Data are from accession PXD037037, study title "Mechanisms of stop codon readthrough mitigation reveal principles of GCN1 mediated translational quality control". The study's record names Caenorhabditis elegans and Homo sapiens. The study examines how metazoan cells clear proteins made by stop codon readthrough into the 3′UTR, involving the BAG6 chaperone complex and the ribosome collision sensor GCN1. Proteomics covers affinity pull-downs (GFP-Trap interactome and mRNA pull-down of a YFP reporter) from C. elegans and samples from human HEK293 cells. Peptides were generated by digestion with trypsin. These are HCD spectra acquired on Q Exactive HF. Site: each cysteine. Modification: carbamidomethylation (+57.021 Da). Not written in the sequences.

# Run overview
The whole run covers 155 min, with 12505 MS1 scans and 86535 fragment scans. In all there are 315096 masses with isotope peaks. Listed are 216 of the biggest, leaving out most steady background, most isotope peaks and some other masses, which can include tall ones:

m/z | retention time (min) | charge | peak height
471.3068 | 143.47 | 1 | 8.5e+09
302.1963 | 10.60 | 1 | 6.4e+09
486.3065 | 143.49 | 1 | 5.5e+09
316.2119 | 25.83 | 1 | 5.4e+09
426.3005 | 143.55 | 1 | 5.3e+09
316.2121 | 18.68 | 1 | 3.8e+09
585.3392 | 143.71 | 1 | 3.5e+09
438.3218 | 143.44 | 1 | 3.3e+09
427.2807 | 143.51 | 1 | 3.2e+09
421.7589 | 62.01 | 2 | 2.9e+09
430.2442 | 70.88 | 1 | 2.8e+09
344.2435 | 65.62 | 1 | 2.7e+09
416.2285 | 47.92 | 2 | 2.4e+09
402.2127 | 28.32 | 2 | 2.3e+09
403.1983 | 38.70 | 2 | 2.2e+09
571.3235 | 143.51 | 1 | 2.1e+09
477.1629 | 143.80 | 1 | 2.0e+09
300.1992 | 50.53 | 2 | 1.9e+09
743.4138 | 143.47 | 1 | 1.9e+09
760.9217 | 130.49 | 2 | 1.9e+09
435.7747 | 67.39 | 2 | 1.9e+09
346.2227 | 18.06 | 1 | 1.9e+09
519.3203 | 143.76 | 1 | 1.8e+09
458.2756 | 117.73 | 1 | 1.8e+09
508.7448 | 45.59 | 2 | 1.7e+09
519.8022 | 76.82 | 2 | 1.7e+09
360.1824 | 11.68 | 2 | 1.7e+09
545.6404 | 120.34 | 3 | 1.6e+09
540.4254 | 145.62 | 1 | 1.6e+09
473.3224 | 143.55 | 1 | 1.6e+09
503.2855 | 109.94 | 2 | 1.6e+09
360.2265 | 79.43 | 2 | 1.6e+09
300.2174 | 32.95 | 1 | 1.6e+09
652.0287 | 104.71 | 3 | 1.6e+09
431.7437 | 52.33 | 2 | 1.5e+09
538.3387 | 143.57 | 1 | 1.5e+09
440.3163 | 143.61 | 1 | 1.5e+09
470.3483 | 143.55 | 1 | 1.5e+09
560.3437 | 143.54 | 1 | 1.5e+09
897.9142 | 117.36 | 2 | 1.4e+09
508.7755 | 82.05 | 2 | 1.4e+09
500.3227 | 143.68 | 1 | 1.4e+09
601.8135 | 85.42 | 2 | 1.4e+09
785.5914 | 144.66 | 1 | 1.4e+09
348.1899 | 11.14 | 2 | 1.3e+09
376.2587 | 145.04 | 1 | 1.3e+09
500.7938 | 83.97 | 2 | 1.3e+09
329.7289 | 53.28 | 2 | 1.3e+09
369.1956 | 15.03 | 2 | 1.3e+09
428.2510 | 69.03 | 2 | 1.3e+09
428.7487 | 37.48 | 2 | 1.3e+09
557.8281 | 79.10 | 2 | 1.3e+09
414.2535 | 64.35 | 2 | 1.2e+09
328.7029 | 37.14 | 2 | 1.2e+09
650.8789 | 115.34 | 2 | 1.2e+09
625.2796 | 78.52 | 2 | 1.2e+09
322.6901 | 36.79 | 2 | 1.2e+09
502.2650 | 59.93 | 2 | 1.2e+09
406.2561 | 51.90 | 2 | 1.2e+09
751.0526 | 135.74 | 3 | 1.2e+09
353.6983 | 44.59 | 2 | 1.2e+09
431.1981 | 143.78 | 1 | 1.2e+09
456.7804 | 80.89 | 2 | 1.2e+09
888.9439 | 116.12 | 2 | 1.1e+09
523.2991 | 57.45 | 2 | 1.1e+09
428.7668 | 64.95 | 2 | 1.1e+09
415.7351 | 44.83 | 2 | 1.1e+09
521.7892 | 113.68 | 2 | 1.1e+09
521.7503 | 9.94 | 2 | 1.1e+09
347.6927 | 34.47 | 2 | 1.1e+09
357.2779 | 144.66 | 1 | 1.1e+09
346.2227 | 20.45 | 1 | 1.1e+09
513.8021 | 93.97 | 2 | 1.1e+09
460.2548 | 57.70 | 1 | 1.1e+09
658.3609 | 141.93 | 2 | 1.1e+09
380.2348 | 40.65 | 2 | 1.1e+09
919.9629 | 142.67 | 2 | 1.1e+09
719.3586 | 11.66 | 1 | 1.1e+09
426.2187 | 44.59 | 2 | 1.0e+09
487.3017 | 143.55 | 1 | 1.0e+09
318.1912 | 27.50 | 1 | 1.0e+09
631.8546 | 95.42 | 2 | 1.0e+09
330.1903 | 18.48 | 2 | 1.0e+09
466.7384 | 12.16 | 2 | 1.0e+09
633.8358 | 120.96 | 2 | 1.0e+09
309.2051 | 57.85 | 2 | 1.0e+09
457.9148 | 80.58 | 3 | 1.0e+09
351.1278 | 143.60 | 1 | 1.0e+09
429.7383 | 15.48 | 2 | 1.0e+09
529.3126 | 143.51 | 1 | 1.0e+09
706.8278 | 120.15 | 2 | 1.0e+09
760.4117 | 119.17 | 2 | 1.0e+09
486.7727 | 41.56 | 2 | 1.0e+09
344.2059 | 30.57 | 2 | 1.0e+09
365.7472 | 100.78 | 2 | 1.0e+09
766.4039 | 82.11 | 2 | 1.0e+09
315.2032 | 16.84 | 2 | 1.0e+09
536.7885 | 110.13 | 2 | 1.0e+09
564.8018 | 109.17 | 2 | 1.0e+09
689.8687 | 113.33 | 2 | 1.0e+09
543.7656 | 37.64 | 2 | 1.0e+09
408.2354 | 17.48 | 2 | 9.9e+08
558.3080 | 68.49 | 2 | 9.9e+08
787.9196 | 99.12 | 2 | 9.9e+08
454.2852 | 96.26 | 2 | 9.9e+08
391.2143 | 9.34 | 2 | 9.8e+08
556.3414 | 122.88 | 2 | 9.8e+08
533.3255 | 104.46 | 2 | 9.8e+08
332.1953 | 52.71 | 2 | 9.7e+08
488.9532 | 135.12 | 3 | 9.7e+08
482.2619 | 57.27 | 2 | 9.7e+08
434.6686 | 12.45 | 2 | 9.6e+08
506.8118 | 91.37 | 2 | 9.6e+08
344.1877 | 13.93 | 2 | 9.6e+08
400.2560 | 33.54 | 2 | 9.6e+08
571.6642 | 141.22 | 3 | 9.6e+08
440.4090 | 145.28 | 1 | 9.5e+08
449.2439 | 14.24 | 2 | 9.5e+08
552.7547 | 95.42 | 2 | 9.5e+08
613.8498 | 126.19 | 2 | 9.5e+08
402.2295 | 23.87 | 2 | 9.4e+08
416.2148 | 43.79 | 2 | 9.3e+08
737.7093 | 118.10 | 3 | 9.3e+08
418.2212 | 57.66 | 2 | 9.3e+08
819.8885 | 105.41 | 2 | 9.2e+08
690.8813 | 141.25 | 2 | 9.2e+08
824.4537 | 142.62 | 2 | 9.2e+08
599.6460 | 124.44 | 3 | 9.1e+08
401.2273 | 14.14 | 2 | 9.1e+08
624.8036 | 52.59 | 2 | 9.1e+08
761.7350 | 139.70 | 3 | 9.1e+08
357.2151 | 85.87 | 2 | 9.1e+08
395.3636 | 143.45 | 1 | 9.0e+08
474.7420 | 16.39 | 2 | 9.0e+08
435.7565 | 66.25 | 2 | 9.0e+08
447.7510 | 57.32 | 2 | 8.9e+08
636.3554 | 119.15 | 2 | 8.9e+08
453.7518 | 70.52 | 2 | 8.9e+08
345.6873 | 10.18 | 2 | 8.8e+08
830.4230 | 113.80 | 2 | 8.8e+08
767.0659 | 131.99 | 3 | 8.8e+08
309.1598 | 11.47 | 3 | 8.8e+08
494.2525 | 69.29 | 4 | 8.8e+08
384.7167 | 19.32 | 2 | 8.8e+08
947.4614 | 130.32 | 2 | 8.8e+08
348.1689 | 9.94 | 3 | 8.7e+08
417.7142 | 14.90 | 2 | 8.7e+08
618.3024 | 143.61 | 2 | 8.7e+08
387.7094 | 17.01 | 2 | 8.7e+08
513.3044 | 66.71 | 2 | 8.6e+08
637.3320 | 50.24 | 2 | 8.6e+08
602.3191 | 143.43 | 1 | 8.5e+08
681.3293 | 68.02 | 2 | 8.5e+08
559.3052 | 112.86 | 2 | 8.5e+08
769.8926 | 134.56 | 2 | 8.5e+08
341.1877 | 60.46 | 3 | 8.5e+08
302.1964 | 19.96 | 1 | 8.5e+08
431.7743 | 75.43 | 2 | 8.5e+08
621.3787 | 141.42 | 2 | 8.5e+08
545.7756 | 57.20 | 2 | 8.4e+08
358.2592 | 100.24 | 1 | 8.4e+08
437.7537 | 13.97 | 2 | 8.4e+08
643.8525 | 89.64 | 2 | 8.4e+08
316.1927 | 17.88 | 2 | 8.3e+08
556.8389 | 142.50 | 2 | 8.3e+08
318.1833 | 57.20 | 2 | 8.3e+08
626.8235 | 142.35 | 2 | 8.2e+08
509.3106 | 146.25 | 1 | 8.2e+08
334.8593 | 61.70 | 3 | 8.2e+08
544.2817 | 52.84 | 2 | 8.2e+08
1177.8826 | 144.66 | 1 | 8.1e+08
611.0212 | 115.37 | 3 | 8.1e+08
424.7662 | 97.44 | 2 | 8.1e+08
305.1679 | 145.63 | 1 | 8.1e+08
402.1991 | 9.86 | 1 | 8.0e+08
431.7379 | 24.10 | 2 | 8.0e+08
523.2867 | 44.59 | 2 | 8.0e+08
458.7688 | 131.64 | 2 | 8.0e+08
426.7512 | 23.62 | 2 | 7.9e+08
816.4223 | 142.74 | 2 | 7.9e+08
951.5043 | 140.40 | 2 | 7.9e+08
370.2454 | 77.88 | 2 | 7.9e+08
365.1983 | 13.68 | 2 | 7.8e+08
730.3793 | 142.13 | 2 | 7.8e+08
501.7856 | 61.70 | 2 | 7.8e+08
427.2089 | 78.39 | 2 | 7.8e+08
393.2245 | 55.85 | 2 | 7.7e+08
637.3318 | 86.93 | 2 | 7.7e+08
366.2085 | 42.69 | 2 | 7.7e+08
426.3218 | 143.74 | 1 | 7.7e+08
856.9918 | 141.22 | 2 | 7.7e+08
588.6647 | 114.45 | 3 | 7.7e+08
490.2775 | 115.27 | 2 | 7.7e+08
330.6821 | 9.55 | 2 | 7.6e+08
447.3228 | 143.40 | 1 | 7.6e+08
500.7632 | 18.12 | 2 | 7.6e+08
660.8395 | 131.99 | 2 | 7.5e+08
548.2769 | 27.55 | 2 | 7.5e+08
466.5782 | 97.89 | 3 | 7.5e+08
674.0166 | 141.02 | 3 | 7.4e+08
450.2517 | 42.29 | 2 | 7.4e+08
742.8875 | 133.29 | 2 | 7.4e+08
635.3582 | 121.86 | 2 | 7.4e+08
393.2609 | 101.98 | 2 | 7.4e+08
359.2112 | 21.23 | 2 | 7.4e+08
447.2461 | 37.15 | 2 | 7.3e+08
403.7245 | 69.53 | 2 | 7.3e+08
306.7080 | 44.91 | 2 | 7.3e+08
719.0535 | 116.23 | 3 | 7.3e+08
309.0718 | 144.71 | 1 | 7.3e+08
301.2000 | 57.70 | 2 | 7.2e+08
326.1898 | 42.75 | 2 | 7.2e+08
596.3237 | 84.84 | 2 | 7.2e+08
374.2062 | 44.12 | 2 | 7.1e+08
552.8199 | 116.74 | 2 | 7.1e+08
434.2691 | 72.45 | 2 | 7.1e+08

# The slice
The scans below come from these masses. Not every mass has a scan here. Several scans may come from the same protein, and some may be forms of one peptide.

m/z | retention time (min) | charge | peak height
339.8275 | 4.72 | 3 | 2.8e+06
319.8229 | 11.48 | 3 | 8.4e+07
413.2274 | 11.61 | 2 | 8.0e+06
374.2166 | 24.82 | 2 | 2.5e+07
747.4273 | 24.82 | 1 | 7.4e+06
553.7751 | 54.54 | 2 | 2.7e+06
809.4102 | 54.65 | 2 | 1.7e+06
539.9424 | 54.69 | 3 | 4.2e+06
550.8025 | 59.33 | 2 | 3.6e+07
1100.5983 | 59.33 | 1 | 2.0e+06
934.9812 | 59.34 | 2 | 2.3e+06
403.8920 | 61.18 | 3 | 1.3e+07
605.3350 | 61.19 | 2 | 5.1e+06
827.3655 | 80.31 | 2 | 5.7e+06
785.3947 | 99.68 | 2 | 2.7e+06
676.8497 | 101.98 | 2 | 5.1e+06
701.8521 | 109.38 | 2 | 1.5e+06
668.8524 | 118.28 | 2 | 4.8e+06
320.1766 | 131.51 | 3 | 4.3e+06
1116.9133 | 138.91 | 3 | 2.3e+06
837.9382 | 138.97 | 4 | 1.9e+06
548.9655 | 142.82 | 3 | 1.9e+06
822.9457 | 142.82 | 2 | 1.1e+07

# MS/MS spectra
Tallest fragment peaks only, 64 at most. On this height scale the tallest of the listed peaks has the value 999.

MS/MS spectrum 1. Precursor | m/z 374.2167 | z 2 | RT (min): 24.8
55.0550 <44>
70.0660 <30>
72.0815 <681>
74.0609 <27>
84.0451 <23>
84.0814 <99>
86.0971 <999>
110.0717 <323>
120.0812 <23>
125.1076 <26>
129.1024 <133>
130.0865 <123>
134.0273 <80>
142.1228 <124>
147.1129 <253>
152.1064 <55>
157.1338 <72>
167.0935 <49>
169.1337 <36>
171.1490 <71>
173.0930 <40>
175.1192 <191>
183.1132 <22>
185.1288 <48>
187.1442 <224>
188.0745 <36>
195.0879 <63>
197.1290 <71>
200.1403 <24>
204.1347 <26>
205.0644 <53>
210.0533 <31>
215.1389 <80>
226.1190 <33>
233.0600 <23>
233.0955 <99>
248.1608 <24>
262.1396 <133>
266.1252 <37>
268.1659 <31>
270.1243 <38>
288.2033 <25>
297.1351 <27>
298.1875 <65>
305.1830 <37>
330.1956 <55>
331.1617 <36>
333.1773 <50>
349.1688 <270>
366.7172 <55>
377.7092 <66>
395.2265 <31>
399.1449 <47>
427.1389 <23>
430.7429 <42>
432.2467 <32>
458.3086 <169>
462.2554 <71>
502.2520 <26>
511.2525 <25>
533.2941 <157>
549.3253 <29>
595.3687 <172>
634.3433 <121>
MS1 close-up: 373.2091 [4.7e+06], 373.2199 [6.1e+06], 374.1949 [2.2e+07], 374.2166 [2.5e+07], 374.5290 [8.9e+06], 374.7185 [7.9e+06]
Proposed peptide: LTAISDK
ID confidence: fairly confident, 95%
Alternatives: none close
Assignments: 147.1129 [y1], 262.1396 [y2], 349.1688 [y3], 462.2554 [y4], 533.2941 [y5], 634.3433 [y6], 215.1389 [b2], 129.1024 [y1-H2O], 130.0865 [y1-NH3], 331.1617 [y3-H2O], 197.1290 [b2-H2O], 268.1659 [b3-H2O], 187.1442 [a2], 157.1338 [internal-AI-CO], 173.0930 [internal-TA], 185.1288 [internal-AI], 74.0609 [immonium T], 84.0814 [immonium K-NH3], 86.0971 [immonium L/I]

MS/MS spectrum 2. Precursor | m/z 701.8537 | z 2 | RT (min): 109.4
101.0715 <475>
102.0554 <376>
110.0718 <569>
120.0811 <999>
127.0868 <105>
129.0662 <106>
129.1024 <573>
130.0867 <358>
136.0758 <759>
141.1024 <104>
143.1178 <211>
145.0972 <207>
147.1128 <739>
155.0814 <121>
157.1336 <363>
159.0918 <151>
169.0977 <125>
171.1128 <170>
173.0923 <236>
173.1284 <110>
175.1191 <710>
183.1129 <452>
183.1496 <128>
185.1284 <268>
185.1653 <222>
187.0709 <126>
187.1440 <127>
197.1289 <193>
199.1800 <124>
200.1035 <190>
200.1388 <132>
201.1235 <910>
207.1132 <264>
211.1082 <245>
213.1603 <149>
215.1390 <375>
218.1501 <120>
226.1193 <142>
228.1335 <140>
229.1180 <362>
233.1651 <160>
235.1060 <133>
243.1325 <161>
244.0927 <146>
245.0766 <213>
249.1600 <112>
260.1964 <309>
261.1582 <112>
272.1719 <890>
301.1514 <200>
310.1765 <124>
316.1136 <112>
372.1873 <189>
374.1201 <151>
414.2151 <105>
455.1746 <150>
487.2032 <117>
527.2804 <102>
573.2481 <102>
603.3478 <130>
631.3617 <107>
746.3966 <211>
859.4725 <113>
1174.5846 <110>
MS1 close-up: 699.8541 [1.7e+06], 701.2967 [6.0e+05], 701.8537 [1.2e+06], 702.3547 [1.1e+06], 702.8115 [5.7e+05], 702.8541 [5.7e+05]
Proposed peptide: EVEDAIDEEILK
ID confidence: confident, 99%
Alternatives: none close
Assignments: 147.1128 [y1], 260.1964 [y2], 631.3617 [y5], 746.3966 [y6], 859.4725 [y7], 1174.5846 [y10], 229.1180 [b2], 129.1024 [y1-H2O], 130.0867 [y1-NH3], 211.1082 [b2-H2O], 455.1746 [b4-H2O], 102.0554 [a1], 201.1235 [a2], 316.1136 [internal-EDA], 374.1201 [internal-DEE], 487.2032 [internal-IDEE]

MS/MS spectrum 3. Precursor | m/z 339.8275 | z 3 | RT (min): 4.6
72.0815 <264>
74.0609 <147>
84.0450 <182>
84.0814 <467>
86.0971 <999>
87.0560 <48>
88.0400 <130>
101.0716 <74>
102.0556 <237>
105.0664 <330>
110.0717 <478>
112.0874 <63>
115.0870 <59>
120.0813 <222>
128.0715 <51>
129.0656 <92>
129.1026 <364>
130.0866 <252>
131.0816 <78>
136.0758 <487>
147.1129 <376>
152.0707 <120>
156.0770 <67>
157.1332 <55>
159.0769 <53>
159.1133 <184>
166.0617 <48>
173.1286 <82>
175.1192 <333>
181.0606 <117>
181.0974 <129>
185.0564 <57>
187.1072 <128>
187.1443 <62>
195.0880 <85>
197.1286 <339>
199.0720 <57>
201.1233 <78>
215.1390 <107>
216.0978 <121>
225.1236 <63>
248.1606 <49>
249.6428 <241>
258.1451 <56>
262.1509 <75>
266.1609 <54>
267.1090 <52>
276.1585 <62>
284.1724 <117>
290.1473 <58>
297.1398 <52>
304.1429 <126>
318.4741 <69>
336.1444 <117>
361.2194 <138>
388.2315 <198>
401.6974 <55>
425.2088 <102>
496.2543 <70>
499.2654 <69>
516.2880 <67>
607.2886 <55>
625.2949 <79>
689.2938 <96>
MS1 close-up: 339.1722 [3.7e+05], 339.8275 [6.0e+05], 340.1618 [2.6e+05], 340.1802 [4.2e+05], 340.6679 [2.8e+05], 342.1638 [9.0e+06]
Proposed peptide: SQIEM(ox)EHK
ID confidence: fairly confident, 90%
Alternatives: none close
Assignments: 147.1129 [y1], 74.0609 [y1 2+], 284.1724 [y2], 689.2938 [y5], 401.6974 [y6 2+], 216.0978 [b2], 129.1026 [y1-H2O], 130.0866 [y1-NH3], 266.1609 [y2-H2O], 496.2543 [y4-CH4SO], 625.2949 [y5-CH4SO], 336.1444 [y5-H2O 2+], 199.0720 [b2-NH3], 84.0450 [immonium E-H2O], 84.0814 [immonium K-NH3], 86.0971 [immonium L/I], 101.0716 [immonium Q], 102.0556 [immonium E], 110.0717 [immonium H]

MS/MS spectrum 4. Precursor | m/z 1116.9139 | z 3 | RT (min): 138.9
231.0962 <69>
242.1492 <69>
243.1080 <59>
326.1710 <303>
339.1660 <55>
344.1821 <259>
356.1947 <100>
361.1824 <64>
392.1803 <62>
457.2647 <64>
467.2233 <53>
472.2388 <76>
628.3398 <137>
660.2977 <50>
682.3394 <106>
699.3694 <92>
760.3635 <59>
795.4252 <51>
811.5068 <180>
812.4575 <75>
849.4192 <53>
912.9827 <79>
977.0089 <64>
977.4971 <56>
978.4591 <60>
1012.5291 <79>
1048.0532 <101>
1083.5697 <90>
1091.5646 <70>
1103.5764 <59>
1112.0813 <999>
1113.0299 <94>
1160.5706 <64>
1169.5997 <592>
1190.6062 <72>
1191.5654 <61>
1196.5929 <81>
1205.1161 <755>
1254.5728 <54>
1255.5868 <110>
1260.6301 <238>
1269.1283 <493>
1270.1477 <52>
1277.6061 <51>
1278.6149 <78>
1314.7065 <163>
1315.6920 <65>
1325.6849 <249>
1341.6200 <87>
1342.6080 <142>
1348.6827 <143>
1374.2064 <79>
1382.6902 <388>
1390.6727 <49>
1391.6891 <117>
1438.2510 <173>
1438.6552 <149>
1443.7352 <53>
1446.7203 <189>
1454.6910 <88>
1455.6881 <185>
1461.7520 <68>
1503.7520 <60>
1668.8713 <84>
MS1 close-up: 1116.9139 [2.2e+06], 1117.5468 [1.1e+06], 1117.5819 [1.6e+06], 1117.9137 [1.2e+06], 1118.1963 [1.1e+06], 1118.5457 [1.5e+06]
Proposed peptide: ITEIQNLQAN(deam)GAAAQRPEQPNYEPELLALR
ID confidence: confident, 99%
Alternatives: none close
Assignments: 811.5068 [y7], 1314.7065 [y11], 1668.8713 [y14], 912.9827 [y15 2+], 977.0089 [y16 2+], 1012.5291 [y17 2+], 1048.0532 [y18 2+], 1083.5697 [y19 2+], 1112.0813 [y20 2+], 1169.5997 [y21 2+], 1269.1283 [y23 2+], 1382.6902 [y25 2+], 1446.7203 [y26 2+], 344.1821 [b3], 457.2647 [b4], 699.3694 [b6], 812.4575 [b7], 1325.6849 [b13], 1205.1161 [b22 2+], 1103.5764 [y20-NH3 2+], 1160.5706 [y21-H2O 2+], 1374.2064 [y25-NH3 2+], 326.1710 [b3-H2O], 682.3394 [b6-NH3], 795.4252 [b7-NH3], 1196.5929 [b22-NH3 2+], 1260.6301 [b23-H2O 2+], 231.0962 [internal-TE], 242.1492 [internal-IQ], 243.1080 [internal-QN], 356.1947 [internal-IQN], 472.2388 [internal-TEIQ]

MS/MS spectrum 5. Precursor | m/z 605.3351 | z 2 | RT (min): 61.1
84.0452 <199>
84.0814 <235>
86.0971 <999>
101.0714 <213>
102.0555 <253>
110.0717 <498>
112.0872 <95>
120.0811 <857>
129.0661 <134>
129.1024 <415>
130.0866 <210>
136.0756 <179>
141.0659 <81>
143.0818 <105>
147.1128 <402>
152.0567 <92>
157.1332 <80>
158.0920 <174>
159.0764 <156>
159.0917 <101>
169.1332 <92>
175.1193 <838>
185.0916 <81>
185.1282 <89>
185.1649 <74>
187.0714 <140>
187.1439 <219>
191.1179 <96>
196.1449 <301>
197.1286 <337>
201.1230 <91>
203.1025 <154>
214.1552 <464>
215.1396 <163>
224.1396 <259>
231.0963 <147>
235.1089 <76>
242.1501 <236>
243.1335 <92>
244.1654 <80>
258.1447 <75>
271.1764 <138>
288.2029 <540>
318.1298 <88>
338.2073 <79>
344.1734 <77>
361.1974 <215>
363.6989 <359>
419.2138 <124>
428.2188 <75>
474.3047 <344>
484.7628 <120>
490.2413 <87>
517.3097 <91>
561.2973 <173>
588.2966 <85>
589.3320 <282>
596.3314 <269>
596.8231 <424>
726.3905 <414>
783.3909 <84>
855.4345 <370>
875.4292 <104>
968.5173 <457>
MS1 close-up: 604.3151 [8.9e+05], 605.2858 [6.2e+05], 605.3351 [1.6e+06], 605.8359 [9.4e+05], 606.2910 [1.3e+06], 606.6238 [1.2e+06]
Proposed peptide: QLLEHDSVLR
ID confidence: confident, 99%
Alternatives: none close
Assignments: 175.1193 [y1], 288.2029 [y2], 474.3047 [y4], 589.3320 [y5], 726.3905 [y6], 363.6989 [y6 2+], 855.4345 [y7], 428.2188 [y7 2+], 968.5173 [y8], 484.7628 [y8 2+], 242.1501 [b2], 158.0920 [y1-NH3], 271.1764 [y2-NH3], 419.2138 [y7-H2O 2+], 224.1396 [b2-H2O], 338.2073 [b3-NH3], 101.0714 [a1], 214.1552 [a2], 596.3314 [precursor-H2O 2+], 596.8231 [precursor-NH3 2+], 215.1396 [internal-LE-CO], 243.1335 [internal-LE], 84.0452 [immonium E-H2O], 86.0971 [immonium L/I], 102.0555 [immonium E], 110.0717 [immonium H], 112.0872 [immonium R-NH3]

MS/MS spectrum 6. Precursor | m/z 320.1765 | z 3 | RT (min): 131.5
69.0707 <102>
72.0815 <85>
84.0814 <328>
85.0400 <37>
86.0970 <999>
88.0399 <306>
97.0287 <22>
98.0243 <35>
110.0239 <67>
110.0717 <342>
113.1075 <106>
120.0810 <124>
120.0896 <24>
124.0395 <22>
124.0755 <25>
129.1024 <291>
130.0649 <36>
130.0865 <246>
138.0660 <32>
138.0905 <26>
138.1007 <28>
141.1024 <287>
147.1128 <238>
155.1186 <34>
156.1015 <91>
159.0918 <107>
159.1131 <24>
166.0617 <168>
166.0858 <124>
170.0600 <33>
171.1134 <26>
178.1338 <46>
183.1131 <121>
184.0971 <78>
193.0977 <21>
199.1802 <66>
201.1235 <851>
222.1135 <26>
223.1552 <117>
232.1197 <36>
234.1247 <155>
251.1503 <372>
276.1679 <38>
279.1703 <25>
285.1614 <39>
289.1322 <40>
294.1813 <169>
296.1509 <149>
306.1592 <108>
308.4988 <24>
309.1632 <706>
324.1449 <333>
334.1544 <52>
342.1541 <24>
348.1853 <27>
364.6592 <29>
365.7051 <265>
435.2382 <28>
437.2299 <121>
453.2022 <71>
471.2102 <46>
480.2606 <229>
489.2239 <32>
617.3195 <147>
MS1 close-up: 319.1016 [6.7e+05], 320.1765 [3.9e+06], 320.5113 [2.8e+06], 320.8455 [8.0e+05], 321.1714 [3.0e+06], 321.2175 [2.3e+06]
Proposed peptide: DLLHWFK
ID confidence: fairly confident, 90%
Alternatives: none close
Assignments: 147.1128 [y1], 294.1813 [y2], 480.2606 [y3], 617.3195 [y4], 309.1632 [y4 2+], 365.7051 [y5 2+], 129.1024 [y1-H2O], 130.0865 [y1-NH3], 232.1197 [y3-NH3 2+], 88.0399 [a1], 201.1235 [a2], 223.1552 [internal-LH-CO], 251.1503 [internal-LH], 296.1509 [internal-HW-CO], 306.1592 [internal-WF-CO], 324.1449 [internal-HW], 334.1544 [internal-WF], 437.2299 [internal-LHW], 471.2102 [internal-HWF], 84.0814 [immonium K-NH3], 86.0970 [immonium L/I], 110.0717 [immonium H], 120.0810 [immonium F], 159.0918 [immonium W]

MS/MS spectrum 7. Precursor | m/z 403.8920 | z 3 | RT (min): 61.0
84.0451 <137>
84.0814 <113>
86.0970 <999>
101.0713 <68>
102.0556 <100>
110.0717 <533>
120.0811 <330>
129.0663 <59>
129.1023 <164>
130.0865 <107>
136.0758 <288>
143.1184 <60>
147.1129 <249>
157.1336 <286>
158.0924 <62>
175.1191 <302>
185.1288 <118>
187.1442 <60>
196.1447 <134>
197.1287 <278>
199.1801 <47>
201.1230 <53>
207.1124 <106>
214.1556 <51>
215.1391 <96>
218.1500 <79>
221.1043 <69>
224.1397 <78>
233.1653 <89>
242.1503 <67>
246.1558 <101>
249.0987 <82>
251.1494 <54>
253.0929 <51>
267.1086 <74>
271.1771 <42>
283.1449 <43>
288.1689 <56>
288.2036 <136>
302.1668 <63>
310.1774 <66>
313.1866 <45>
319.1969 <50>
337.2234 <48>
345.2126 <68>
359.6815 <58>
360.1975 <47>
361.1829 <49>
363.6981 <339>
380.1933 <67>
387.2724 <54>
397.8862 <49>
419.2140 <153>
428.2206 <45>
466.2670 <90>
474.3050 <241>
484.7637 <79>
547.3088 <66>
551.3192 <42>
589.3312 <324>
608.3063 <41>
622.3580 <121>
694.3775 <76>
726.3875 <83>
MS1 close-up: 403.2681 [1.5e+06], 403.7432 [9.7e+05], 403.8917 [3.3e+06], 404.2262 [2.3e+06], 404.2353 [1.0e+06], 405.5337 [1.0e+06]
Same neutral mass as scan 5, in a different charge state and at about the same time. The peaks in common include that scan's y1, y2, y4, y5, y6, y6 2+, y7 2+ and y8 2+.
Proposed peptide: QLLEHDSVLR
ID confidence: confident, 99%
Alternatives: none close
Assignments: 175.1191 [y1], 288.2036 [y2], 387.2724 [y3], 474.3050 [y4], 589.3312 [y5], 726.3875 [y6], 363.6981 [y6 2+], 428.2206 [y7 2+], 484.7637 [y8 2+], 242.1503 [b2], 158.0924 [y1-NH3], 271.1771 [y2-NH3], 419.2140 [y7-H2O 2+], 224.1397 [b2-H2O], 337.2234 [b3-H2O], 466.2670 [b4-H2O], 302.1668 [b5-H2O 2+], 359.6815 [b6-H2O 2+], 101.0713 [a1], 214.1556 [a2], 397.8862 [precursor-H2O 3+], 249.0987 [internal-EH-H2O], 253.0929 [internal-HD], 267.1086 [internal-EH], 380.1933 [internal-LEH], 84.0451 [immonium E-H2O], 86.0970 [immonium L/I], 102.0556 [immonium E], 110.0717 [immonium H]

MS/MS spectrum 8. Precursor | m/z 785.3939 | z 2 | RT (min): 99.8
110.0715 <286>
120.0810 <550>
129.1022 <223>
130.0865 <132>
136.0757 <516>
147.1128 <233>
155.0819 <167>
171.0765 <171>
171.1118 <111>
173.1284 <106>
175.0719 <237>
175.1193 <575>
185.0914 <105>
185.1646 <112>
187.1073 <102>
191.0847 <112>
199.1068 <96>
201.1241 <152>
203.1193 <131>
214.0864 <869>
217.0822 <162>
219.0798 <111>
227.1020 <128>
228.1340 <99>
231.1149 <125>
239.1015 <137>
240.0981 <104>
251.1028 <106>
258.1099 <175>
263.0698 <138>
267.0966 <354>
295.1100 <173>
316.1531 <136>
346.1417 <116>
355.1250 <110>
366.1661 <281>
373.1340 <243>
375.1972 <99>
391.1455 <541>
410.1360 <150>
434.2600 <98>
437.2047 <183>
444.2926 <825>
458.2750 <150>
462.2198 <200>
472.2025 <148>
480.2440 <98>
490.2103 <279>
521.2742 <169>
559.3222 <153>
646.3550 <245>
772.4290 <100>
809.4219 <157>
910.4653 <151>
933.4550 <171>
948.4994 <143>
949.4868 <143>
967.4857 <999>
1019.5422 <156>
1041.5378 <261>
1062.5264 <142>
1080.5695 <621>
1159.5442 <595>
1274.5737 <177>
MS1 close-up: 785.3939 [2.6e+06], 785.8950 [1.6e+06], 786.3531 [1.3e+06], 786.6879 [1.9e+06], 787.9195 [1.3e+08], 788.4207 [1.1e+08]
Proposed peptide: SSTDVIGTYSN(deam)GVLR
ID confidence: confident, 99%
Alternatives: none close
Assignments: 175.1193 [y1], 444.2926 [y4], 559.3222 [y5], 646.3550 [y6], 809.4219 [y7], 910.4653 [y8], 967.4857 [y9], 1080.5695 [y10], 175.0719 [b2], 391.1455 [b4], 490.2103 [b5], 949.4868 [y9-H2O], 258.1099 [b3-H2O], 373.1340 [b4-H2O], 472.2025 [b5-H2O], 462.2198 [a5], 171.1118 [internal-IG], 217.0822 [internal-TD], 251.1028 [internal-YS], 316.1531 [internal-TDV], 136.0757 [immonium Y]

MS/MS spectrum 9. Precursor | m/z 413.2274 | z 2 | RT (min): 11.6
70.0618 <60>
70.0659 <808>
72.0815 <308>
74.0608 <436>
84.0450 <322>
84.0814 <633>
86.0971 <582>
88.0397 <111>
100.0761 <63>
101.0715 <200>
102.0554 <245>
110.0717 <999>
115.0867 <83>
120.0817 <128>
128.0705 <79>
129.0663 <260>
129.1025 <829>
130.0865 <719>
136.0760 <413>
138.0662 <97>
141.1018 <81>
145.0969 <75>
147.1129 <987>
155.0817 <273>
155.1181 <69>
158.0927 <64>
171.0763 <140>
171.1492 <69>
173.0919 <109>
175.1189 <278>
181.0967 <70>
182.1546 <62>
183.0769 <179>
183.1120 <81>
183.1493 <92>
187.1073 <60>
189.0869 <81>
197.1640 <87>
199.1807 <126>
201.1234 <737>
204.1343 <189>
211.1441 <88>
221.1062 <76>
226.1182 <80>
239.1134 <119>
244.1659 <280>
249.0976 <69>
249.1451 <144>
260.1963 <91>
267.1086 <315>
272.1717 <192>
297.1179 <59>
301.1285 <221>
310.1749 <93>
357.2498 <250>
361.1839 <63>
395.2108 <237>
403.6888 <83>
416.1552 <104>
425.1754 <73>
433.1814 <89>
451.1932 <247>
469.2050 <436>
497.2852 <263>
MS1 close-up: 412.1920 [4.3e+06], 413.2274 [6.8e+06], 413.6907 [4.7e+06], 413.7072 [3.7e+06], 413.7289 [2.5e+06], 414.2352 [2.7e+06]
Proposed peptide: HETTPLK
ID confidence: fairly confident, 95%
Alternatives: none close
Assignments: 147.1129 [y1], 260.1963 [y2], 357.2498 [y3], 267.1086 [b2], 469.2050 [b4], 129.1025 [y1-H2O], 130.0865 [y1-NH3], 249.0976 [b2-H2O], 451.1932 [b4-H2O], 239.1134 [a2], 70.0659 [immonium P], 74.0608 [immonium T], 84.0450 [immonium E-H2O], 84.0814 [immonium K-NH3], 86.0971 [immonium L/I], 102.0554 [immonium E], 110.0717 [immonium H]

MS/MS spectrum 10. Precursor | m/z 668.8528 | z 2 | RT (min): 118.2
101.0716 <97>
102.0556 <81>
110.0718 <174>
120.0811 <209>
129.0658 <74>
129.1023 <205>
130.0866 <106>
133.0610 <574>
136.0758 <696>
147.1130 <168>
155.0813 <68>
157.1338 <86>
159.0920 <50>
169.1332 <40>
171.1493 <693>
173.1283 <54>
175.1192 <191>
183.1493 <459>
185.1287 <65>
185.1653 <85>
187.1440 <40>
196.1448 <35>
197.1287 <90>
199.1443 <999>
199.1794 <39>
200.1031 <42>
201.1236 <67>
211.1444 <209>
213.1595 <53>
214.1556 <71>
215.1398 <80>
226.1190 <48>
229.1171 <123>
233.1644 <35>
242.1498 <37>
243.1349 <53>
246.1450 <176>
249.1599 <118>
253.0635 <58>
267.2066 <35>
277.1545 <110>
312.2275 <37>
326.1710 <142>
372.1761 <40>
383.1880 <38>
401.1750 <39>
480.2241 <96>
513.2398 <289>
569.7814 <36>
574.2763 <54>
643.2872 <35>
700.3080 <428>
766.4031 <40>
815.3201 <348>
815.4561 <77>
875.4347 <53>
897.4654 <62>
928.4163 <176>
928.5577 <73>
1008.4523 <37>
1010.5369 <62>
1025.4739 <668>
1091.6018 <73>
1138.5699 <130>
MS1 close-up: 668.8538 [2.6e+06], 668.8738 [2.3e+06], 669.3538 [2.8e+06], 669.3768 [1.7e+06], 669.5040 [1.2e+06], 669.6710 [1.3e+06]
Proposed peptide: VVLPLDGYSSMR
ID confidence: confident, 99%
Alternatives: none close
Assignments: 175.1192 [y1], 480.2241 [y4], 643.2872 [y5], 700.3080 [y6], 928.4163 [y8], 1025.4739 [y9], 513.2398 [y9 2+], 569.7814 [y10 2+], 199.1443 [b2], 312.2275 [b3], 1008.4523 [y9-NH3], 171.1493 [a2], 183.1493 [internal-LP-CO], 185.1653 [internal-VL-CO], 201.1236 [internal-LD-CO], 211.1444 [internal-LP], 213.1595 [internal-VL], 229.1171 [internal-LD], 326.1710 [internal-PLD], 136.0758 [immonium Y]

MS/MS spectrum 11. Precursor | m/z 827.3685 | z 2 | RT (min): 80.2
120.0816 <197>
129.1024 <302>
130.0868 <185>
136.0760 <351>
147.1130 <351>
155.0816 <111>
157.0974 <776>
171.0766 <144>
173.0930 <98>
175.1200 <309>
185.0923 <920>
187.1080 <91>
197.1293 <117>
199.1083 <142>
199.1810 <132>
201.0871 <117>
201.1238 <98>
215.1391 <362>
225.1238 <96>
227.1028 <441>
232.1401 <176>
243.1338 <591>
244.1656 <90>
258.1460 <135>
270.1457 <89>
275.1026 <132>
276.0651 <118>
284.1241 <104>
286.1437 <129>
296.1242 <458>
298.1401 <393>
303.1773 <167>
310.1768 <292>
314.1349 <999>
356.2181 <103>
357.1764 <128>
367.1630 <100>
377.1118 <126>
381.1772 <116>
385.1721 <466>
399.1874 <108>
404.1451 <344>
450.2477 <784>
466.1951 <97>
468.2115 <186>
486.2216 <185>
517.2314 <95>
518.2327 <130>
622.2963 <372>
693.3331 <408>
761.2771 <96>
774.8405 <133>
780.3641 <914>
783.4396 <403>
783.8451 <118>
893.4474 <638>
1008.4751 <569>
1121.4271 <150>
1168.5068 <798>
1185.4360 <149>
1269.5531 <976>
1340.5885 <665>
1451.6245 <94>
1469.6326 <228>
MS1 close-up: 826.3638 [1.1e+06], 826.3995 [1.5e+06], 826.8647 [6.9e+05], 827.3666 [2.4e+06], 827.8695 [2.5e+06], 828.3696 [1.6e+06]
Proposed peptide: SPEATCDLSAGDFAGR
ID confidence: fairly confident, 90%
Alternatives: none close
Assignments: 175.1200 [y1], 232.1401 [y2], 303.1773 [y3], 450.2477 [y4], 622.2963 [y6], 693.3331 [y7], 780.3641 [y8], 893.4474 [y9], 1008.4751 [y10], 1168.5068 [y11], 1269.5531 [y12], 1340.5885 [y13], 1469.6326 [y14], 783.8451 [y15 2+], 185.0923 [b2], 314.1349 [b3], 385.1721 [b4], 486.2216 [b5], 761.2771 [b7], 1451.6245 [y14-H2O], 774.8405 [y15-H2O 2+], 296.1242 [b3-H2O], 367.1630 [b4-H2O], 468.2115 [b5-H2O], 157.0974 [a2], 286.1437 [a3], 357.1764 [a4], 155.0816 [internal-AT-H2O], 173.0930 [internal-AT], 199.1083 [internal-PE-CO], 201.0871 [internal-EA], 201.1238 [internal-LS], 227.1028 [internal-PE], 276.0651 [internal-CD], 298.1401 [internal-PEA], 377.1118 [internal-TCD], 399.1874 [internal-PEAT], 120.0816 [immonium F]

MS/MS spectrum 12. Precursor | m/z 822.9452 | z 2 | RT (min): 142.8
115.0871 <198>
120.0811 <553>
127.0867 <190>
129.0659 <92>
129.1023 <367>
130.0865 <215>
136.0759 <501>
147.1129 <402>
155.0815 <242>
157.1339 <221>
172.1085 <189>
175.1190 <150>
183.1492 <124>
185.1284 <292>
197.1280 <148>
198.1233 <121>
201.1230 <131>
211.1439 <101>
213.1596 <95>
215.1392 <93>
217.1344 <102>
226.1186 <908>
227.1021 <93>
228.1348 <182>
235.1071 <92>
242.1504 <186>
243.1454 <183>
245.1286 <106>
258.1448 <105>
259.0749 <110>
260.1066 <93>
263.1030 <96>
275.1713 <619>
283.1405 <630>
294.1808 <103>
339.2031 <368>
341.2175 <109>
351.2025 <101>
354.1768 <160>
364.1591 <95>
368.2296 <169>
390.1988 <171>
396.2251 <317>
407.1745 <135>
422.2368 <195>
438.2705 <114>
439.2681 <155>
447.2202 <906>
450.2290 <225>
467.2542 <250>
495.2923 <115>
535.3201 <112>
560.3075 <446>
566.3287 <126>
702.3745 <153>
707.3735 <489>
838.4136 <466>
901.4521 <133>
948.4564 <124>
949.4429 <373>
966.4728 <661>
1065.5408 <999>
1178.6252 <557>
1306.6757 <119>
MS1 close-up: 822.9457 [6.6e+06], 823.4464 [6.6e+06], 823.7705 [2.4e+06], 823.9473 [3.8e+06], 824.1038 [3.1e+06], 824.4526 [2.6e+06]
Proposed peptide: LAGPQLVQMFIGDGAK
ID confidence: confident, 99%
Alternatives: none close
Assignments: 147.1129 [y1], 275.1713 [y3], 390.1988 [y4], 447.2202 [y5], 560.3075 [y6], 707.3735 [y7], 838.4136 [y8], 966.4728 [y9], 1065.5408 [y10], 1178.6252 [y11], 1306.6757 [y12], 702.3745 [y13 2+], 185.1284 [b2], 242.1504 [b3], 339.2031 [b4], 129.1023 [y1-H2O], 130.0865 [y1-NH3], 201.1230 [y2-NH3], 258.1448 [y3-NH3], 948.4564 [y9-H2O], 949.4429 [y9-NH3], 157.1339 [a2], 127.0867 [internal-GP-CO], 129.0659 [internal-AG], 155.0815 [internal-GP], 198.1233 [internal-PQ-CO], 213.1596 [internal-LV], 226.1186 [internal-PQ], 228.1348 [internal-VQ], 260.1066 [internal-QM], 283.1405 [internal-GPQ], 341.2175 [internal-QLV], 354.1768 [internal-AGPQ], 396.2251 [internal-GPQL], 407.1745 [internal-QMF], 438.2705 [internal-PQLV], 566.3287 [internal-PQLVQ], 120.0811 [immonium F]

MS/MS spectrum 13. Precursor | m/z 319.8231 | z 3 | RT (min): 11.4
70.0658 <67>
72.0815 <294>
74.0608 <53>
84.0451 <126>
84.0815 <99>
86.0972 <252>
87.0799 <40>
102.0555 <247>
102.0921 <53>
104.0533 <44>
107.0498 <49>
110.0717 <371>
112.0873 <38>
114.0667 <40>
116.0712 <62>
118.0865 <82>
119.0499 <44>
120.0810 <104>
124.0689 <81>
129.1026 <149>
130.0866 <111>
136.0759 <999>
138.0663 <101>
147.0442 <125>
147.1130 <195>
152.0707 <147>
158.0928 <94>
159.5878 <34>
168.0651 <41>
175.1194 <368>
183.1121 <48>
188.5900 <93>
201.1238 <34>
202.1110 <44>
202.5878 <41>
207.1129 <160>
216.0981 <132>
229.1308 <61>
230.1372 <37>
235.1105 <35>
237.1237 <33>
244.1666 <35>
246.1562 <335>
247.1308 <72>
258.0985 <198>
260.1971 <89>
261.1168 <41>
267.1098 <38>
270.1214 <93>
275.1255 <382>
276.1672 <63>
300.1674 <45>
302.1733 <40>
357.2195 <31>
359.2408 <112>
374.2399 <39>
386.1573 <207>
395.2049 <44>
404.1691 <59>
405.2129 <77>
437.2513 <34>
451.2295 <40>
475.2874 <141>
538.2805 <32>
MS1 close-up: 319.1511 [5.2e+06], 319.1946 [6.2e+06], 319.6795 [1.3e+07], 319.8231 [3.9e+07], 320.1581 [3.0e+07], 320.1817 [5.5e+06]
Proposed peptide: no reliable match

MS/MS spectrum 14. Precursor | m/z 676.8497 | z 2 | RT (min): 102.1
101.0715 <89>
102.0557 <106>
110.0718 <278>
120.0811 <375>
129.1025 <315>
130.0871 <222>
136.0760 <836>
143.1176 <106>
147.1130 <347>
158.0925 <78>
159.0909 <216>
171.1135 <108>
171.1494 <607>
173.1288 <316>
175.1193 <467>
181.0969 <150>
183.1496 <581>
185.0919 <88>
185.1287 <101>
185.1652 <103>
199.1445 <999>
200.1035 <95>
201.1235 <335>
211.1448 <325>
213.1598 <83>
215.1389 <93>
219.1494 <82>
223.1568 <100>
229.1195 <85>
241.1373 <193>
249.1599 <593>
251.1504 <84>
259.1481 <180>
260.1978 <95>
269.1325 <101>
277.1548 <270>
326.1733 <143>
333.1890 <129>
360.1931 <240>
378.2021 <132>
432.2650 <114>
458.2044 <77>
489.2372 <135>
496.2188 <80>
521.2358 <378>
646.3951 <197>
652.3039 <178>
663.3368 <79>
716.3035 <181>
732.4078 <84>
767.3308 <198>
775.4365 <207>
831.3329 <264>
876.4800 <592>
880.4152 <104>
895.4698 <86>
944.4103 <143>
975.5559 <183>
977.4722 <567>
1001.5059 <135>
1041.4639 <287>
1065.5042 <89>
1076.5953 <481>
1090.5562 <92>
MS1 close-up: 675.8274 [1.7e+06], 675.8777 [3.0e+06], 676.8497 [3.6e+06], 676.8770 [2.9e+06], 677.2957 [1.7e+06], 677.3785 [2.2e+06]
Against scan 10, this peptide measures about 15.99 Da heavier. The peaks in common include that scan's b2 and y1. Shifted by that mass, divided by the ion's charge: scan 10's y4 to 496.2188, y6 to 716.3035, y8 to 944.4103, y9 to 1041.4639, y9 2+ to 521.2358.
Proposed peptide: VVLPLDGYSSM(ox)R
ID confidence: confident, 99%
Alternatives: none close
Assignments: 175.1193 [y1], 496.2188 [y4], 716.3035 [y6], 831.3329 [y7], 944.4103 [y8], 1041.4639 [y9], 521.2358 [y9 2+], 199.1445 [b2], 158.0925 [y1-NH3], 652.3039 [y6-CH4SO], 767.3308 [y7-CH4SO], 880.4152 [y8-CH4SO], 977.4722 [y9-CH4SO], 489.2372 [y9-CH4SO 2+], 1090.5562 [y10-CH4SO], 171.1494 [a2], 326.1733 [internal-PLD], 136.0760 [immonium Y]

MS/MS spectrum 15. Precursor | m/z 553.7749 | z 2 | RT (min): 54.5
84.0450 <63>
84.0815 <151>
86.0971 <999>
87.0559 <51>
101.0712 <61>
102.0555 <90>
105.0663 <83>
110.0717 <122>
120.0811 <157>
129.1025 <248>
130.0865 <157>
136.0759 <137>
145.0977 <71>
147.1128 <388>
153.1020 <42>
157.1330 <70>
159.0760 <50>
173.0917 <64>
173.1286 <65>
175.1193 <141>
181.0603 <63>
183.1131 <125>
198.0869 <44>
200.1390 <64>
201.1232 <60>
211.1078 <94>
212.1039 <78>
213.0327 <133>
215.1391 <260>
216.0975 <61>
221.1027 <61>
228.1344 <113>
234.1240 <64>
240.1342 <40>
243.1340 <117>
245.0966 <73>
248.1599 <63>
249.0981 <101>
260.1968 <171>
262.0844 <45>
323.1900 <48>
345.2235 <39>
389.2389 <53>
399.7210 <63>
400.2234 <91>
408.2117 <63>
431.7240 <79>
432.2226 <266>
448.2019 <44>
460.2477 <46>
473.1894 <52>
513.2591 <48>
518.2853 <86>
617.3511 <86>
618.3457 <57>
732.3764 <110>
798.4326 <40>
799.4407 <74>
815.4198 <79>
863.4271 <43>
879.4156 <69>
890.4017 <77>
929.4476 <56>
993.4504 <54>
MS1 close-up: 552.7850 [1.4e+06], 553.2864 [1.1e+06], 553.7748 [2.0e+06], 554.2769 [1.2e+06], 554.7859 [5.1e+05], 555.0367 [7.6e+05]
Proposed peptide: LNM(ox)DVEELK
ID confidence: confident, 99%
Alternatives: none close
Assignments: 147.1128 [y1], 260.1968 [y2], 389.2389 [y3], 518.2853 [y4], 617.3511 [y5], 732.3764 [y6], 879.4156 [y7], 993.4504 [y8], 228.1344 [b2], 129.1025 [y1-H2O], 130.0865 [y1-NH3], 815.4198 [y7-CH4SO], 211.1078 [b2-NH3], 200.1390 [a2], 473.1894 [internal-DVEE], 84.0450 [immonium E-H2O], 84.0815 [immonium K-NH3], 86.0971 [immonium L/I], 87.0559 [immonium N], 102.0555 [immonium E]

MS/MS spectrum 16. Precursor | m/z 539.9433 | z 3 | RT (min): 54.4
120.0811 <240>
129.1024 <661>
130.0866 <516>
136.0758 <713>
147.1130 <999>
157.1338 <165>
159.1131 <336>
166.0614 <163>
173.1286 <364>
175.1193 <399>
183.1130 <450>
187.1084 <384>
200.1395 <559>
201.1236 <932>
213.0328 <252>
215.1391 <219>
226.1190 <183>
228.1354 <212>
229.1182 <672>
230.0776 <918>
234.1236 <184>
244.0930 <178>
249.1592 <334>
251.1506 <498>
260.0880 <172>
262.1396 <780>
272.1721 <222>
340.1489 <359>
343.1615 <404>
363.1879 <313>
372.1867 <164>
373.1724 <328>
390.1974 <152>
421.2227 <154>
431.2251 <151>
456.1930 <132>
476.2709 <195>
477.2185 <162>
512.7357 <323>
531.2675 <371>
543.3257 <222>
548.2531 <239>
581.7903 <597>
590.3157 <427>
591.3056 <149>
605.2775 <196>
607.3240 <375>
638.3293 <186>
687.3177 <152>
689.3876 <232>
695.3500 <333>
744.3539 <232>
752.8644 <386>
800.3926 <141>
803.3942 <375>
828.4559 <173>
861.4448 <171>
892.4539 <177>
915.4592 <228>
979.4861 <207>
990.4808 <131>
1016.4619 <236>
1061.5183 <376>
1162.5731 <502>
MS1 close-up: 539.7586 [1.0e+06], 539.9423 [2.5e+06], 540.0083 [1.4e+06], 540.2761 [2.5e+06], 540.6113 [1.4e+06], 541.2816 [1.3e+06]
Proposed peptide: IDNLTAENRDLTDK
ID confidence: confident, 99%
Alternatives: none close
Assignments: 147.1130 [y1], 262.1396 [y2], 363.1879 [y3], 476.2709 [y4], 591.3056 [y5], 861.4448 [y7], 431.2251 [y7 2+], 990.4808 [y8], 1061.5183 [y9], 531.2675 [y9 2+], 1162.5731 [y10], 581.7903 [y10 2+], 638.3293 [y11 2+], 695.3500 [y12 2+], 752.8644 [y13 2+], 229.1182 [b2], 343.1615 [b3], 129.1024 [y1-H2O], 130.0866 [y1-NH3], 744.3539 [y13-NH3 2+], 201.1236 [a2]

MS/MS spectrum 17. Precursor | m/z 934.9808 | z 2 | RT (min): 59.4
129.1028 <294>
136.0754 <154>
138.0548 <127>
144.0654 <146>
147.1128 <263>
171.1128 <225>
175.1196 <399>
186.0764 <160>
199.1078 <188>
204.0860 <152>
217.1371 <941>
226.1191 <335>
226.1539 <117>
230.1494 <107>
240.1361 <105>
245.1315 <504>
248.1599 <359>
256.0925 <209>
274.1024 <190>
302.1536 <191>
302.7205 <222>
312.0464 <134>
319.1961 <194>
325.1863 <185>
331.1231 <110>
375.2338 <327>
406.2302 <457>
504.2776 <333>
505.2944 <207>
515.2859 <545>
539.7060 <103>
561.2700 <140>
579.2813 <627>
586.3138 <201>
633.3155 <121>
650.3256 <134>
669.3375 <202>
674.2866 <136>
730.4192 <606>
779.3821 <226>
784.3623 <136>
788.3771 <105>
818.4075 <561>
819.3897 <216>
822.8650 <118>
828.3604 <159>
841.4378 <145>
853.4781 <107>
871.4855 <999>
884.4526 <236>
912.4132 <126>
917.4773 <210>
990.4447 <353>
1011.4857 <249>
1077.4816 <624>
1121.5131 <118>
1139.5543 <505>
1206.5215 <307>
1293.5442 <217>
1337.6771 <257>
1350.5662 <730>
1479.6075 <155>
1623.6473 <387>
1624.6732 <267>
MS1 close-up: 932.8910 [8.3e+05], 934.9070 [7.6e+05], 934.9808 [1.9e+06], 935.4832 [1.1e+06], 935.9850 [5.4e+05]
Proposed peptide: TPIGYHDQVQPQVSATK
ID confidence: confident, 99%
Alternatives: none close
Assignments: 147.1128 [y1], 248.1599 [y2], 319.1961 [y3], 406.2302 [y4], 505.2944 [y5], 730.4192 [y7], 1337.6771 [y12], 779.3821 [y14 2+], 884.4526 [y16 2+], 199.1078 [b2], 669.3375 [b6], 784.3623 [b7], 912.4132 [b8], 1011.4857 [b9], 1139.5543 [b10], 129.1028 [y1-H2O], 230.1494 [y2-H2O], 841.4378 [y8-NH3], 561.2700 [b10-H2O 2+], 171.1128 [a2], 325.1863 [internal-VQP], 136.0754 [immonium Y]

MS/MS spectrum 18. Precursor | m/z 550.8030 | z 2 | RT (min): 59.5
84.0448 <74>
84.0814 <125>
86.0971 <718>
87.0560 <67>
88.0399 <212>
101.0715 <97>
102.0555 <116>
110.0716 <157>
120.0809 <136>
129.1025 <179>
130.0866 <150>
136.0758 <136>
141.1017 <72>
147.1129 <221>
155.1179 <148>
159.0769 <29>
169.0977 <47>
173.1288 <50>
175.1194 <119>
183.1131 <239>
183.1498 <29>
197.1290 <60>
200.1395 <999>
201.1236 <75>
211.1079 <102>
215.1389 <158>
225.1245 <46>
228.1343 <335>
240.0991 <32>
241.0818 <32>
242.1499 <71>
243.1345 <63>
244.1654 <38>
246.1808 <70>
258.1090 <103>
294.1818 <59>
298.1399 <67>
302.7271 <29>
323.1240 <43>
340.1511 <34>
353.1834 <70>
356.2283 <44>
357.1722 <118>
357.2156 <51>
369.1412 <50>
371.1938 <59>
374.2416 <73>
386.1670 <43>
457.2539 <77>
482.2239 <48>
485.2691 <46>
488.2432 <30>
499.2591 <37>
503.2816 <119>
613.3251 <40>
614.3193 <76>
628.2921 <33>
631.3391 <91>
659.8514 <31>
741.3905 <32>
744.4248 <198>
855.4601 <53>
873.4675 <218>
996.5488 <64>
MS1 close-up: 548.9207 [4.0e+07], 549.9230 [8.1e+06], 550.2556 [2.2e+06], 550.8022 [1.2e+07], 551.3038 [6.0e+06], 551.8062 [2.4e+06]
Proposed peptide: NLELQEQVK
ID confidence: confident, 99%
Alternatives: none close
Assignments: 147.1129 [y1], 246.1808 [y2], 374.2416 [y3], 503.2816 [y4], 631.3391 [y5], 744.4248 [y6], 873.4675 [y7], 228.1343 [b2], 129.1025 [y1-H2O], 130.0866 [y1-NH3], 356.2283 [y3-H2O], 357.2156 [y3-NH3], 485.2691 [y4-H2O], 613.3251 [y5-H2O], 614.3193 [y5-NH3], 855.4601 [y7-H2O], 211.1079 [b2-NH3], 340.1511 [b3-NH3], 87.0560 [a1], 200.1395 [a2], 215.1389 [internal-LE-CO], 225.1245 [internal-LE-H2O], 240.0991 [internal-QE-H2O], 242.1499 [internal-LQ], 243.1345 [internal-LE], 258.1090 [internal-QE], 353.1834 [internal-ELQ-H2O], 371.1938 [internal-ELQ], 386.1670 [internal-QEQ], 84.0448 [immonium E-H2O], 84.0814 [immonium K-NH3], 86.0971 [immonium L/I], 101.0715 [immonium Q], 102.0555 [immonium E]

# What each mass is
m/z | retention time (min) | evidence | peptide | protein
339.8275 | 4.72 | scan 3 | SQIEM(ox)EHK | DUF4476 domain-containing protein (Q8ITY8)
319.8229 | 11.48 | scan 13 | not assigned | -
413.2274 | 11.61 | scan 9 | HETTPLK | C09F9.2
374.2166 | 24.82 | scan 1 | LTAISDK | DUF4476 domain-containing protein (Q8ITY8) (or a close relative)
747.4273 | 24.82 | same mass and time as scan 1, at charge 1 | LTAISDK | DUF4476 domain-containing protein (Q8ITY8) (or a close relative)
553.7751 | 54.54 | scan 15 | LNM(ox)DVEELK | DUF4476 domain-containing protein (Q8ITY8)
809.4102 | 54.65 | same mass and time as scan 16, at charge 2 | IDNLTAENRDLTDK | DUF4476 domain-containing protein (Q8ITY8)
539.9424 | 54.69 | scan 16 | IDNLTAENRDLTDK | DUF4476 domain-containing protein (Q8ITY8)
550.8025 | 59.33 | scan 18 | NLELQEQVK | DUF4476 domain-containing protein (Q8ITY8)
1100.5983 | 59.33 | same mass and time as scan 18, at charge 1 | NLELQEQVK | DUF4476 domain-containing protein (Q8ITY8)
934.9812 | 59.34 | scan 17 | TPIGYHDQVQPQVSATK | C09F9.2
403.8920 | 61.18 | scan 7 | QLLEHDSVLR | DUF4476 domain-containing protein (Q8ITY8)
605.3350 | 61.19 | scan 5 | QLLEHDSVLR | DUF4476 domain-containing protein (Q8ITY8)
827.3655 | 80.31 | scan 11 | SPEATCDLSAGDFAGR | C09F9.2
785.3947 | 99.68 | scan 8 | SSTDVIGTYSN(deam)GVLR | C09F9.2
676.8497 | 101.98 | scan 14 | VVLPLDGYSSM(ox)R | DUF4476 domain-containing protein (Q8ITY8)
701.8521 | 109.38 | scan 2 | EVEDAIDEEILK | rpt-5
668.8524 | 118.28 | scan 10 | VVLPLDGYSSMR | DUF4476 domain-containing protein (Q8ITY8)
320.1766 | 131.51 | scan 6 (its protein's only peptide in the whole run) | DLLHWFK | png-1 (rests on one peptide)
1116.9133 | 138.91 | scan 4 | ITEIQNLQAN(deam)GAAAQRPEQPNYEPELLALR | DUF4476 domain-containing protein (Q8ITY8)
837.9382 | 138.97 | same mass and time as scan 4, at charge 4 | ITEIQNLQAN(deam)GAAAQRPEQPNYEPELLALR | DUF4476 domain-containing protein (Q8ITY8)
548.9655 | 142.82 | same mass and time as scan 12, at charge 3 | LAGPQLVQMFIGDGAK | rpt-5 (or a close relative)
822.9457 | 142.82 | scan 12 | LAGPQLVQMFIGDGAK | rpt-5 (or a close relative)

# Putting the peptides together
- Scans 1, 3, 4, 5, 7, 10, 14, 15, 16 and 18: 8 peptides of DUF4476 domain-containing protein (CELE_R148.3, Q8ITY8). These scans cover residues 564-593, 694-707, 729-737, 818-824, 828-835, 898-907, 941-949 and 987-998 of its 1130 residues. 1 of the peptides could also come from a close relative.
- Scans 2 and 12: 2 peptides of 26S protease regulatory subunit 6A (rpt-5, O76371). These scans cover residues 17-28 and 242-257 of its 430 residues. 1 of the peptides could also come from a close relative.
- Scans 8, 9, 11 and 17: 4 peptides of EGF-like domain-containing protein (C09F9.2, O62055). These scans cover residues 272-287, 670-684, 913-929 and 1255-1261 of its 1642 residues.